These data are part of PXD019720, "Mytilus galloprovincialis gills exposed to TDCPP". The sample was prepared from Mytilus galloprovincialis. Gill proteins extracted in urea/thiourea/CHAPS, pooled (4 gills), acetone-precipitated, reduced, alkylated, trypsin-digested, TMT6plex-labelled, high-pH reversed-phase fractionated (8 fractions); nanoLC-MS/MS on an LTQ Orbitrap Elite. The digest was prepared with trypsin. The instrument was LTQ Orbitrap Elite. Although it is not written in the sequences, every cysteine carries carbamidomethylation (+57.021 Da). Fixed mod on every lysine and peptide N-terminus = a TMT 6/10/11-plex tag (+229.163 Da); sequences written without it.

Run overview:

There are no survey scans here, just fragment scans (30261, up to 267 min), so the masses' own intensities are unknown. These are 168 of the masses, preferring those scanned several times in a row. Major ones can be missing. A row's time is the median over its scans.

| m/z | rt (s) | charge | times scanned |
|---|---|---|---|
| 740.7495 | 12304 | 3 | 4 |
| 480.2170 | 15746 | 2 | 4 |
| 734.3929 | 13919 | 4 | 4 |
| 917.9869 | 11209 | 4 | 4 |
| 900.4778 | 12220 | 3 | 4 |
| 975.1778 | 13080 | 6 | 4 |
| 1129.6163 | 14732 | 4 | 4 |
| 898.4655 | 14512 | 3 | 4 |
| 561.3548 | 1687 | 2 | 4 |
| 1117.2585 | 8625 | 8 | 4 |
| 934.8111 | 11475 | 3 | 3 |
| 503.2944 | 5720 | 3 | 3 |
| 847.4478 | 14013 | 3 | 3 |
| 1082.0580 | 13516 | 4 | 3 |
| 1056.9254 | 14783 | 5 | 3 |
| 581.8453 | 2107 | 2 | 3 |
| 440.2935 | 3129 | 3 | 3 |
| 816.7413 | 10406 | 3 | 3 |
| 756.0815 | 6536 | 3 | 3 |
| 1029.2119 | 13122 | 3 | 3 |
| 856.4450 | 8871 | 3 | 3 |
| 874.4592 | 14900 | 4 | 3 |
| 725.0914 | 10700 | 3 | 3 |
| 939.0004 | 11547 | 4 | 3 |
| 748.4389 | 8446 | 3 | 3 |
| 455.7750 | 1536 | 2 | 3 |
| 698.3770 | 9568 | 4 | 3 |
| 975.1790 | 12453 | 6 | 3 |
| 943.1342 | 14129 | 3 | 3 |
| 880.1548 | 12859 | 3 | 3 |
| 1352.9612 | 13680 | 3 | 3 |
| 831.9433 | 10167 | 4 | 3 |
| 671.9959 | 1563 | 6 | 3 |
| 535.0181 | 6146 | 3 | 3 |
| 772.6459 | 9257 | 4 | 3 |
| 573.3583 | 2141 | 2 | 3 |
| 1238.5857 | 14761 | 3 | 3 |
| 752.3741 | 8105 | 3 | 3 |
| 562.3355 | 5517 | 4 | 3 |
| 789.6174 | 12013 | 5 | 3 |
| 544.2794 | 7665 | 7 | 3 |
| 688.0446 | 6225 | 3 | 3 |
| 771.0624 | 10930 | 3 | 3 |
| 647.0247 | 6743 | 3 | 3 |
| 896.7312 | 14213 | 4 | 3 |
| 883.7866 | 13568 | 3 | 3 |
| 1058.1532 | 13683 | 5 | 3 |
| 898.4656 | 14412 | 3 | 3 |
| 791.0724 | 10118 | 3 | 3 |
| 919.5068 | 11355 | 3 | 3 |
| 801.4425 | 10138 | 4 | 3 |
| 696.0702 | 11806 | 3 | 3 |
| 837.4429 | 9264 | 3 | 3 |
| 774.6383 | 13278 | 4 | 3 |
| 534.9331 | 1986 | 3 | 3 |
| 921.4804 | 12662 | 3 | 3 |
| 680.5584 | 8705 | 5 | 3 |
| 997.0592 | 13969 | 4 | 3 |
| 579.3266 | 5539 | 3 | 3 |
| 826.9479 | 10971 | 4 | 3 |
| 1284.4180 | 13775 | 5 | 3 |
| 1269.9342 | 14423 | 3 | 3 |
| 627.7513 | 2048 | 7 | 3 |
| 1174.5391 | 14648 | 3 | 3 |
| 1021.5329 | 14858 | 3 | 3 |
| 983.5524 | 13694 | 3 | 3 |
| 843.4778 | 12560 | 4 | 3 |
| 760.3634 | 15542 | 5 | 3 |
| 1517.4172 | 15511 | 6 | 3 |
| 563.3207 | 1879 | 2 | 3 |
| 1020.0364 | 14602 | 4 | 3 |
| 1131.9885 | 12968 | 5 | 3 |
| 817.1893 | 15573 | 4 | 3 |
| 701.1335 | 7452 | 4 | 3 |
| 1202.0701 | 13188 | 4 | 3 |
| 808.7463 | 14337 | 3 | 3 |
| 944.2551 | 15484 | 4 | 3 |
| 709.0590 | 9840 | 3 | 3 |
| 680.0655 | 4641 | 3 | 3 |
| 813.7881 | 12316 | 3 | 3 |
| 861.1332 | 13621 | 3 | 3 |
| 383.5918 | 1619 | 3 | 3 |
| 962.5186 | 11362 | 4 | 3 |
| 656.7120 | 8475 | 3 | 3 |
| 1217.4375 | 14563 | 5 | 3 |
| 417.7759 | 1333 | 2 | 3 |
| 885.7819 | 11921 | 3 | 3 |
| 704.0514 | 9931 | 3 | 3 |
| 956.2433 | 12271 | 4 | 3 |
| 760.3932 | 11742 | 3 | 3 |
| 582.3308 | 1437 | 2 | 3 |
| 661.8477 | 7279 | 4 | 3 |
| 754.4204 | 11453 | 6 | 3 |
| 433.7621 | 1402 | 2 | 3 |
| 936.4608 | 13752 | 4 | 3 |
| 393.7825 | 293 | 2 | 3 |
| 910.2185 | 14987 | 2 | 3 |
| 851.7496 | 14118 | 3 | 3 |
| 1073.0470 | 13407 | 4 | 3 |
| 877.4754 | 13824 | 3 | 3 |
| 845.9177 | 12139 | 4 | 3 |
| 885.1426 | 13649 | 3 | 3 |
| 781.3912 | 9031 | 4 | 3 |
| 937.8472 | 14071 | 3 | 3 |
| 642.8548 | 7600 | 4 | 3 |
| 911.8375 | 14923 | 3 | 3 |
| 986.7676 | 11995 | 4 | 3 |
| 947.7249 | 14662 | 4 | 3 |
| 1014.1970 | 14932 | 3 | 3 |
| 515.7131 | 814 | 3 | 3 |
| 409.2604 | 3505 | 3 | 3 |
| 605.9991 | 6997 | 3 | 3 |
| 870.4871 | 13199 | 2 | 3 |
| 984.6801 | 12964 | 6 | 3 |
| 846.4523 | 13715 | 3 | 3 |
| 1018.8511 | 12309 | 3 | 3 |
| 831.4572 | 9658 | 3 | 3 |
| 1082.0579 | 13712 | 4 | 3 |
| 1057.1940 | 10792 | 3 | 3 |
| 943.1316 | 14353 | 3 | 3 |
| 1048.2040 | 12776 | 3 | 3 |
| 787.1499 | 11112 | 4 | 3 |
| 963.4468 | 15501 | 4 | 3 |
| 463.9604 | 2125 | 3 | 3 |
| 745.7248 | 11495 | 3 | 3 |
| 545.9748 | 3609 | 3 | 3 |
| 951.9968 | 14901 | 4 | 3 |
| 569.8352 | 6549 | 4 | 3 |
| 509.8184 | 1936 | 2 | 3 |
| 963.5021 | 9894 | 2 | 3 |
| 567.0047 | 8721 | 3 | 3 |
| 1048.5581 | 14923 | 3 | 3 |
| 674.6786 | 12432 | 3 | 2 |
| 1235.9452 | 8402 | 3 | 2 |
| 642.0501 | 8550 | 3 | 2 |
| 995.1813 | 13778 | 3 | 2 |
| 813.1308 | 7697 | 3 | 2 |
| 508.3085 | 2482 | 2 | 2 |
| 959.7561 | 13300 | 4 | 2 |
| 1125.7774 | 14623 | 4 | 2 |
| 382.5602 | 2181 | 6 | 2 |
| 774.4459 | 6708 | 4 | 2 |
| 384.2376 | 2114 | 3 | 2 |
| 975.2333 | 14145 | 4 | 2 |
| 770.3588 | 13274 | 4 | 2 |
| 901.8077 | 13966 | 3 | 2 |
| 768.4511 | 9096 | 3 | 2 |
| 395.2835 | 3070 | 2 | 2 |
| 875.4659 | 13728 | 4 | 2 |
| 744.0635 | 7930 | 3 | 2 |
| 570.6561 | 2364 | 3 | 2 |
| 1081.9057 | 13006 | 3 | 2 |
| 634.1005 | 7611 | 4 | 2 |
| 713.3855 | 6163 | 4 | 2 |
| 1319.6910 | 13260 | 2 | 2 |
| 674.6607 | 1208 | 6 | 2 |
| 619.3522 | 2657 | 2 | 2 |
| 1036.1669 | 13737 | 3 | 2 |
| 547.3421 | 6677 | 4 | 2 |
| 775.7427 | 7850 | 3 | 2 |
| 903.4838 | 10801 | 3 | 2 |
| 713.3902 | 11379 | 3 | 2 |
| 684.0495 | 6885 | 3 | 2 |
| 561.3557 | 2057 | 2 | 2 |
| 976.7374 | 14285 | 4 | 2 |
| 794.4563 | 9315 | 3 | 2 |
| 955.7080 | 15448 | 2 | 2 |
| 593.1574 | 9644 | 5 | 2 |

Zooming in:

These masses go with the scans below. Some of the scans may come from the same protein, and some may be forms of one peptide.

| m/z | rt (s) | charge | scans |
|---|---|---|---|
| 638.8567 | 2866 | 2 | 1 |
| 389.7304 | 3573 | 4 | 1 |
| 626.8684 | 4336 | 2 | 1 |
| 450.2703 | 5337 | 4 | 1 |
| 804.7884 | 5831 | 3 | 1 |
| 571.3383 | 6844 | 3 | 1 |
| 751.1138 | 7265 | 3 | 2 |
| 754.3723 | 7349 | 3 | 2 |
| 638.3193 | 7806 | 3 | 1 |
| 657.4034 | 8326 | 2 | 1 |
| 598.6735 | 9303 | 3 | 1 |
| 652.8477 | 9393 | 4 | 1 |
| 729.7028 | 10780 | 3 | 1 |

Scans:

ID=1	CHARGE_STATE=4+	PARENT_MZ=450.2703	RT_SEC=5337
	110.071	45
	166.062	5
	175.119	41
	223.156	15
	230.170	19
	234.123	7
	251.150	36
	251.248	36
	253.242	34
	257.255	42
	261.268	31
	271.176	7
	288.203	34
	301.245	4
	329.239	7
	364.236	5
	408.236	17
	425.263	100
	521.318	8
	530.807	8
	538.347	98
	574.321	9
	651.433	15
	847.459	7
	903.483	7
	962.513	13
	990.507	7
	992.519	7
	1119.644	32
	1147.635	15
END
Top candidate: VKSDDGSILHLR, 0.99
Source protein: Cystatin-A/B (MGAL_10B028728, A0A8B6BWY3)
Peak assignments: 110.071 (immonium H), 175.119 (y1), 223.156 (internal LH-CO), 230.170 (tag ion), 251.150 (internal LH), 271.176 (y2-NH3), 288.203 (y2), 301.245 (a1), 329.239 (b1), 364.236 (internal ILH), 408.236 (y3-NH3), 425.263 (y3), 521.318 (y4-NH3), 530.807 (b6^2), 538.347 (y4), 574.321 (b7^2), 651.433 (y5), 1119.644 (a7), 1147.635 (b7)

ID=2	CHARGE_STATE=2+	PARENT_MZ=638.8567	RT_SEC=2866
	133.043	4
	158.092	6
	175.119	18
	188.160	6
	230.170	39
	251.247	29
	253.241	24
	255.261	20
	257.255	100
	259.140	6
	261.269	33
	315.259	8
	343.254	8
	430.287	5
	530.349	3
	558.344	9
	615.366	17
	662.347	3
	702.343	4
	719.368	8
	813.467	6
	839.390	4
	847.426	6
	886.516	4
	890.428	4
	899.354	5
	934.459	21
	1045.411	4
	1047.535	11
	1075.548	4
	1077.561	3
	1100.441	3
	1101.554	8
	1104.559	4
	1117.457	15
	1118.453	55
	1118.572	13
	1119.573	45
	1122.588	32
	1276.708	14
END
Top candidate: LSQGPTTSTR, 0.99
Source protein: Sperm-associated antigen 16 protein (MGAL_10B035257, A0A8B6CBF6)
Peak assignments: 158.092 (y1-NH3), 175.119 (y1), 230.170 (tag ion), 259.140 (y2-NH3), 315.259 (a1), 343.254 (b1), 430.287 (b2), 530.349 (a3), 558.344 (b3), 615.366 (b4), 662.347 (y6), 702.343 (y7-NH3), 719.368 (y7), 813.467 (b6), 847.426 (y8), 934.459 (y9), 1276.708 (parent)

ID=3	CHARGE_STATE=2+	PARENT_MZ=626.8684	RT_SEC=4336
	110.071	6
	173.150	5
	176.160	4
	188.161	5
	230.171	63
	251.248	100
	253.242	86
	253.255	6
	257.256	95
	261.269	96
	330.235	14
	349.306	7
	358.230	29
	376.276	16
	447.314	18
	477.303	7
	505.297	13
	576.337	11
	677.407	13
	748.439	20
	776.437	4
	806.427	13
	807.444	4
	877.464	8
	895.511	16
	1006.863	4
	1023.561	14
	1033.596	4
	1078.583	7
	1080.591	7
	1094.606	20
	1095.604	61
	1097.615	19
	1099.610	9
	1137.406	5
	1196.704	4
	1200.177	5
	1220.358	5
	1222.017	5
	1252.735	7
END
Top candidate: QFATEAK, 0.95
Source protein: Betaine-homocysteine S-methyltransferase (MGAL_10B076856, A0A8B6E202)
Peak assignments: 230.171 (tag ion), 330.235 (a1), 358.230 (b1), 376.276 (y1), 447.314 (y2), 477.303 (a2), 505.297 (b2), 576.337 (b3), 677.407 (y4), 748.439 (y5), 806.427 (b5), 877.464 (b6), 895.511 (y6), 1252.735 (parent)

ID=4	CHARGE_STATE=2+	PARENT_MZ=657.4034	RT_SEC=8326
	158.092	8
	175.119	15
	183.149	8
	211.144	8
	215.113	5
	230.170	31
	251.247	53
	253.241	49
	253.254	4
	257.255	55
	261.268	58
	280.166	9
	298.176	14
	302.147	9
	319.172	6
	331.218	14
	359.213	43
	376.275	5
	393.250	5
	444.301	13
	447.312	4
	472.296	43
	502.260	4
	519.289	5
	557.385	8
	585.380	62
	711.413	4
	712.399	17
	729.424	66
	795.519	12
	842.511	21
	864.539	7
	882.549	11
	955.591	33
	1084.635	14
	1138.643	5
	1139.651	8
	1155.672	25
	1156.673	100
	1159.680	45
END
Top candidate: EIIPISISGR, 0.99
Source protein: Acetyl-CoA C-acetyltransferase (MGAL_10B085894, A0A8B6F6X0)
Peak assignments: 158.092 (y1-NH3), 175.119 (y1), 183.149 (internal IP-CO), 211.144 (internal IP), 215.113 (y2-NH3), 230.170 (tag ion), 280.166 (internal PIS-H2O), 298.176 (internal PIS), 302.147 (y3-NH3), 319.172 (y3), 331.218 (a1), 359.213 (b1), 444.301 (a2), 472.296 (b2), 502.260 (y5-NH3), 519.289 (y5), 557.385 (a3), 585.380 (b3), 711.413 (y7-H2O), 712.399 (y7-NH3), 729.424 (y7), 795.519 (b5), 842.511 (y8), 864.539 (b6-H2O), 882.549 (b6), 955.591 (y9)

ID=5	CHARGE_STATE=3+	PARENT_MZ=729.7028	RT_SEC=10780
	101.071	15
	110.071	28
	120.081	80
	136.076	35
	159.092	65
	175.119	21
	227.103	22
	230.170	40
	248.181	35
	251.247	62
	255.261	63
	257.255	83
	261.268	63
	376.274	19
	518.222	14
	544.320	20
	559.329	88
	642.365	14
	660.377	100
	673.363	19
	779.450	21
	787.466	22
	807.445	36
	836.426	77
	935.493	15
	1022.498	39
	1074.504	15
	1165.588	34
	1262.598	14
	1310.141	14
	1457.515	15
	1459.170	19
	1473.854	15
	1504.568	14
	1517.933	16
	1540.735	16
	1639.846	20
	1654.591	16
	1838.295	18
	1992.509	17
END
Top candidate: TLDTFQTEWYELQQR, 0.99
Source protein: Sperm-associated antigen 16 protein (MGAL_10B035257, A0A8B6CBF6)
Peak assignments: 101.071 (immonium Q), 120.081 (immonium F), 136.076 (immonium Y), 159.092 (immonium W), 175.119 (y1), 230.170 (tag ion), 544.320 (y4), 559.329 (b3), 642.365 (b4-H2O), 660.377 (b4), 673.363 (y5), 779.450 (a5), 807.445 (b5), 836.426 (y6), 1022.498 (y7), 1165.588 (b8)

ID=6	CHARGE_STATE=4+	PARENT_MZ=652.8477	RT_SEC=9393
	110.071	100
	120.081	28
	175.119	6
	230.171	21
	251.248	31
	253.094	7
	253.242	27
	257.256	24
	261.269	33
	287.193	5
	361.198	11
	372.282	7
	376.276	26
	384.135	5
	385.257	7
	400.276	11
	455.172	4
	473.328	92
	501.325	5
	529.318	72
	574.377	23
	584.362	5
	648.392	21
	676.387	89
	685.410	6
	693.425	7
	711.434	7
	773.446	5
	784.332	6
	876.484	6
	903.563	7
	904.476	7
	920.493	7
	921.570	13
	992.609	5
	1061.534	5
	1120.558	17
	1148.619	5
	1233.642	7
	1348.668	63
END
Top candidate: GIEFPMTDLDHMAPIHTPK, 0.99
Source protein: TOM1-like protein 2 (MGAL_10B092367A, A0A8B6GRI0)
Peak assignments: 110.071 (immonium H), 120.081 (immonium F), 230.171 (tag ion), 253.094 (internal DH), 287.193 (b1), 372.282 (a2), 376.276 (y1), 384.135 (internal DHM), 400.276 (b2), 455.172 (internal DHMA), 473.328 (y2), 501.325 (a3), 529.318 (b3), 574.377 (y3), 648.392 (a4), 676.387 (b4), 693.425 (y4-H2O), 711.434 (y4), 773.446 (b5), 876.484 (a6), 903.563 (y6-H2O), 904.476 (b6), 921.570 (y6), 992.609 (y7), 1120.558 (b8), 1233.642 (b9), 1348.668 (b10)

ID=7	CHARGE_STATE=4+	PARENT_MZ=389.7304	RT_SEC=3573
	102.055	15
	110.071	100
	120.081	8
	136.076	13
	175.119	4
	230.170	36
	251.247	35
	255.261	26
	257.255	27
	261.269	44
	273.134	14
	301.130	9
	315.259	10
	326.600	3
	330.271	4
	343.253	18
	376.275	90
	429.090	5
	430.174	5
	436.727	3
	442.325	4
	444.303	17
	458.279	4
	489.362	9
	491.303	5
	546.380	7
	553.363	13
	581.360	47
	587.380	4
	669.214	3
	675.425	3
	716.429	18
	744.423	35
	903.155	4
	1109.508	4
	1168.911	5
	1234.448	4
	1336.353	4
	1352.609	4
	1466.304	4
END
Top candidate: LTHYHEGLK, 0.99
Source protein: procollagen-lysine 5-dioxygenase (MGAL_10B048243, A0A8B6E669)
Peak assignments: 102.055 (immonium E), 110.071 (immonium H), 136.076 (immonium Y), 230.170 (tag ion), 273.134 (internal HY-CO), 301.130 (internal HY), 315.259 (a1), 343.253 (b1), 376.275 (y1), 430.174 (internal YHE), 444.303 (b2), 489.362 (y2), 546.380 (y3), 553.363 (a3), 581.360 (b3), 675.425 (y4), 716.429 (a4), 744.423 (b4)

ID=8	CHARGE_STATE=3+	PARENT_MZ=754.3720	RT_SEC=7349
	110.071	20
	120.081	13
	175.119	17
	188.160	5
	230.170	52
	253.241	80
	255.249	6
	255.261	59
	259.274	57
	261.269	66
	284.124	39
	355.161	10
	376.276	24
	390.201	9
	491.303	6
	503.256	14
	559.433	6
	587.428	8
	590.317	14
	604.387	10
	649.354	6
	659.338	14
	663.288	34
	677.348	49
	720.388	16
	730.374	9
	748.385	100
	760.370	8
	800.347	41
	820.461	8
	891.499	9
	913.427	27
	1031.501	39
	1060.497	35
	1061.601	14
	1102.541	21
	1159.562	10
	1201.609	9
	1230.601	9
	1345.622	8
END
Top candidate: CLSSAPADAVFIHCGVGDR, 0.99
Source protein: Thioredoxin domain-containing protein 17 (MGAL_10B091914, A0A8B6C797)
Peak assignments: 110.071 (immonium H), 120.081 (immonium F), 175.119 (y1), 230.170 (tag ion), 284.124 (internal PAD), 355.161 (internal APAD), 390.201 (b1), 503.256 (y5), 590.317 (b3), 649.354 (a4), 659.338 (b4-H2O), 663.288 (y6), 677.348 (b4), 720.388 (a5), 730.374 (b5-H2O), 748.385 (b5), 800.347 (y7), 913.427 (y8), 1031.501 (b8), 1060.497 (y9), 1102.541 (b9), 1159.562 (y10), 1201.609 (b10), 1230.601 (y11), 1345.622 (y12)

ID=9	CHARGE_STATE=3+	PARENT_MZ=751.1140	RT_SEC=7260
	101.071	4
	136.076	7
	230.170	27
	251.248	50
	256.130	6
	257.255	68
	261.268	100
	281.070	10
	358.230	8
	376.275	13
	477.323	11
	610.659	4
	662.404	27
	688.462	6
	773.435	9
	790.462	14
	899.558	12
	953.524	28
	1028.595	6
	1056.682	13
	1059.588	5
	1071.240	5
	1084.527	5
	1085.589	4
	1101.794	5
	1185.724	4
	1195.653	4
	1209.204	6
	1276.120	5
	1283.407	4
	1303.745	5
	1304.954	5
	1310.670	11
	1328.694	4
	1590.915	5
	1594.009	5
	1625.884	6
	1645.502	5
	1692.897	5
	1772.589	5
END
Top candidate: QLKLDEIYQGQTK, 0.99
Source protein: Large ribosomal subunit protein uL18 (MGAL_10B016514, A0A8B6GGN9)
Peak assignments: 101.071 (immonium Q), 136.076 (immonium Y), 230.170 (tag ion), 358.230 (b1), 376.275 (y1), 477.323 (y2), 662.404 (y4), 773.435 (y5-NH3), 790.462 (y5), 953.524 (y6), 1056.682 (b5), 1185.724 (b6), 1195.653 (y8), 1310.670 (y9)

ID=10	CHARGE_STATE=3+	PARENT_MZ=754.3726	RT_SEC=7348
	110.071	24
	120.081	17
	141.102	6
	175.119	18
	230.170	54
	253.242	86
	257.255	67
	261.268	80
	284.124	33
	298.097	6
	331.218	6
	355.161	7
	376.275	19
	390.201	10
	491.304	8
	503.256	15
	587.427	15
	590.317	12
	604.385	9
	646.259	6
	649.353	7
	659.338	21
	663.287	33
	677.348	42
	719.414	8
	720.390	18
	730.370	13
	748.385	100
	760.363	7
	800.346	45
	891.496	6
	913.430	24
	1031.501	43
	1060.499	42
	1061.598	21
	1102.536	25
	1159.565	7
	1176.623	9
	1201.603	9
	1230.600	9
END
The same precursor as scan 8 and at about the same time. Shared peaks include that scan's y1, y5, y6, y7, y8, y9, y10 and y11.
Top candidate: CLSSAPADAVFIHCGVGDR, 0.99
Source protein: Thioredoxin domain-containing protein 17 (MGAL_10B091914, A0A8B6C797)
Peak assignments: 110.071 (immonium H), 120.081 (immonium F), 175.119 (y1), 230.170 (tag ion), 284.124 (internal PAD), 298.097 (internal HC), 355.161 (internal APAD), 390.201 (b1), 503.256 (y5), 590.317 (b3), 646.259 (y6-NH3), 649.353 (a4), 659.338 (b4-H2O), 663.287 (y6), 677.348 (b4), 720.390 (a5), 730.370 (b5-H2O), 748.385 (b5), 800.346 (y7), 913.430 (y8), 1031.501 (b8), 1060.499 (y9), 1102.536 (b9), 1159.565 (y10), 1201.603 (b10), 1230.600 (y11)

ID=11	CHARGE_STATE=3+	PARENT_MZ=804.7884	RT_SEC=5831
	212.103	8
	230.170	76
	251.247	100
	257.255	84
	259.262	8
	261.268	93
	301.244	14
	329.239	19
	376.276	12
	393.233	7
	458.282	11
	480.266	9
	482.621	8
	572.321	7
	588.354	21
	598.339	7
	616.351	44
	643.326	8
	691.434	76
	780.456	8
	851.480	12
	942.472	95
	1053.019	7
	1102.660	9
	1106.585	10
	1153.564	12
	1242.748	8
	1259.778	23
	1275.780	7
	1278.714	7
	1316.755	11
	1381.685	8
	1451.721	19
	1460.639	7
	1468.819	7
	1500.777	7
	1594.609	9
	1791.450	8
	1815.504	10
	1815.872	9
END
Top candidate: VEGTPNDPNPNKPFAK, 0.90
Source protein: Mannose-1-phosphate guanylyltransferase (MGAL_10B027712, A0A8B6DB59)
Peak assignments: 230.170 (tag ion), 301.244 (a1), 329.239 (b1), 376.276 (y1), 458.282 (b2), 588.354 (a4), 598.339 (b4-H2O), 616.351 (b4), 691.434 (y4), 780.456 (internal PNPNK), 942.472 (b7), 1153.564 (b9), 1259.778 (y7)

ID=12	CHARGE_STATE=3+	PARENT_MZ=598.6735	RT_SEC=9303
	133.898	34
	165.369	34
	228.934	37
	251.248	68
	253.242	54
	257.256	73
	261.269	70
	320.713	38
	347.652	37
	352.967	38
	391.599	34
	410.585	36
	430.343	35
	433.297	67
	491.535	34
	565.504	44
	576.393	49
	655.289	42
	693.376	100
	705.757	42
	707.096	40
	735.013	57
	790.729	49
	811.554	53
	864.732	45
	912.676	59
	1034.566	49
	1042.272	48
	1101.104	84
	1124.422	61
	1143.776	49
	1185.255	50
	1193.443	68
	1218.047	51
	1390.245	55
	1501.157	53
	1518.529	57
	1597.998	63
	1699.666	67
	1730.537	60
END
Top candidate: TFQSLLDPETGK, 0.35
Source protein: Betaine-homocysteine S-methyltransferase (MGAL_10B076856, A0A8B6E202), if the peptide is right
Peak assignments: 433.297 (y2), 693.376 (b4), 1034.566 (b7)

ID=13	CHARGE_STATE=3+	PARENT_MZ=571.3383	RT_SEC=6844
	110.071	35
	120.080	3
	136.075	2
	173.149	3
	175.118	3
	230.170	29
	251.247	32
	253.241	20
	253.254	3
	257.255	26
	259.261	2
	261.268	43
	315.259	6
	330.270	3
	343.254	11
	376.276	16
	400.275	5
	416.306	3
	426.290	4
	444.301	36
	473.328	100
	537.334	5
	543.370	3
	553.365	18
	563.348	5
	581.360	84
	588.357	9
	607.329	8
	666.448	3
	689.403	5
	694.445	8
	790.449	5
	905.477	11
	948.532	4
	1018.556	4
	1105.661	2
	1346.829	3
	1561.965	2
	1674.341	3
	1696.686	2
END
Top candidate: LTHILDTTDPK, 0.99
Source protein: Sidoreflexin (MGAL_10B056904, A0A8B6FBT1)
Peak assignments: 110.071 (immonium H), 230.170 (tag ion), 315.259 (a1), 343.254 (b1), 376.276 (y1), 416.306 (a2), 426.290 (b2-H2O), 444.301 (b2), 473.328 (y2), 553.365 (a3), 563.348 (b3-H2O), 581.360 (b3), 588.357 (y3), 666.448 (a4), 689.403 (y4), 694.445 (b4), 790.449 (y5), 905.477 (y6), 1018.556 (y7)

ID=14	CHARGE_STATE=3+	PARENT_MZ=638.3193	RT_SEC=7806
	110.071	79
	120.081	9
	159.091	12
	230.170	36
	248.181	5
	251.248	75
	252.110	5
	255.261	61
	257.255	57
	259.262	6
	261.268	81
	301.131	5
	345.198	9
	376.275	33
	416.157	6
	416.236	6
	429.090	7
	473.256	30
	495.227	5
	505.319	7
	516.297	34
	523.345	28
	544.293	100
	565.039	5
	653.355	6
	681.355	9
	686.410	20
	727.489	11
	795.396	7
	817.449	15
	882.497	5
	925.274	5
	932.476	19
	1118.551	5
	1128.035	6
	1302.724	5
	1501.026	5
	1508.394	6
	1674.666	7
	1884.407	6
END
Top candidate: DAGAHNWDMYFK, 0.99
Source protein: Methyltransferase (MGAL_10B068743, A0A8B6D8N9)
Peak assignments: 110.071 (immonium H), 120.081 (immonium F), 159.091 (immonium W), 230.170 (tag ion), 252.110 (internal HN), 301.131 (internal NW), 345.198 (b1), 376.275 (y1), 416.157 (internal NWD), 416.236 (b2), 473.256 (b3), 516.297 (a4), 523.345 (y2), 544.293 (b4), 653.355 (a5), 681.355 (b5), 686.410 (y3), 795.396 (b6), 817.449 (y4), 932.476 (y5), 1118.551 (y6)

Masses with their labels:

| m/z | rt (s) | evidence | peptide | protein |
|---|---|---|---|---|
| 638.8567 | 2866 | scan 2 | LSQGPTTSTR | Sperm-associated antigen 16 protein (A0A8B6CBF6) |
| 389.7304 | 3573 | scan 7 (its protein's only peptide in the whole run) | LTHYHEGLK | procollagen-lysine 5-dioxygenase (A0A8B6E669) (rests on one peptide) |
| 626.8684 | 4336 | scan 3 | QFATEAK | Betaine-homocysteine S-methyltransferase (A0A8B6E202) |
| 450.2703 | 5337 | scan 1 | VKSDDGSILHLR | Cystatin-A/B (A0A8B6BWY3) |
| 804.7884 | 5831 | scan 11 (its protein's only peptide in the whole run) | VEGTPNDPNPNKPFAK | Mannose-1-phosphate guanylyltransferase (A0A8B6DB59) (rests on one peptide) |
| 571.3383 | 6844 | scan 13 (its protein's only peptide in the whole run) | LTHILDTTDPK | Sidoreflexin (A0A8B6FBT1) (rests on one peptide) |
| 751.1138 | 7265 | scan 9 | QLKLDEIYQGQTK | Large ribosomal subunit protein uL18 (A0A8B6GGN9) |
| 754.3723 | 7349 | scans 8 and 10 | CLSSAPADAVFIHCGVGDR | Thioredoxin domain-containing protein 17 (A0A8B6C797) |
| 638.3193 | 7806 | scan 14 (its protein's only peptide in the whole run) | DAGAHNWDMYFK | Methyltransferase (A0A8B6D8N9) (rests on one peptide) |
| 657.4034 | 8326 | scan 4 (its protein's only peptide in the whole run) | EIIPISISGR | Acetyl-CoA C-acetyltransferase (A0A8B6F6X0) (rests on one peptide) |
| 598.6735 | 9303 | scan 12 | TFQSLLDPETGK (only a guess) | Betaine-homocysteine S-methyltransferase (A0A8B6E202), if the peptide is right |
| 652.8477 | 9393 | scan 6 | GIEFPMTDLDHMAPIHTPK | TOM1-like protein 2 (A0A8B6GRI0) |
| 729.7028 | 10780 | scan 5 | TLDTFQTEWYELQQR | Sperm-associated antigen 16 protein (A0A8B6CBF6) |

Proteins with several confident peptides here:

- Scans 2 and 5: 2 peptides of Sperm-associated antigen 16 protein (MGAL_10B035257, A0A8B6CBF6). These scans cover residues 99-113 and 249-258 of its 616 residues.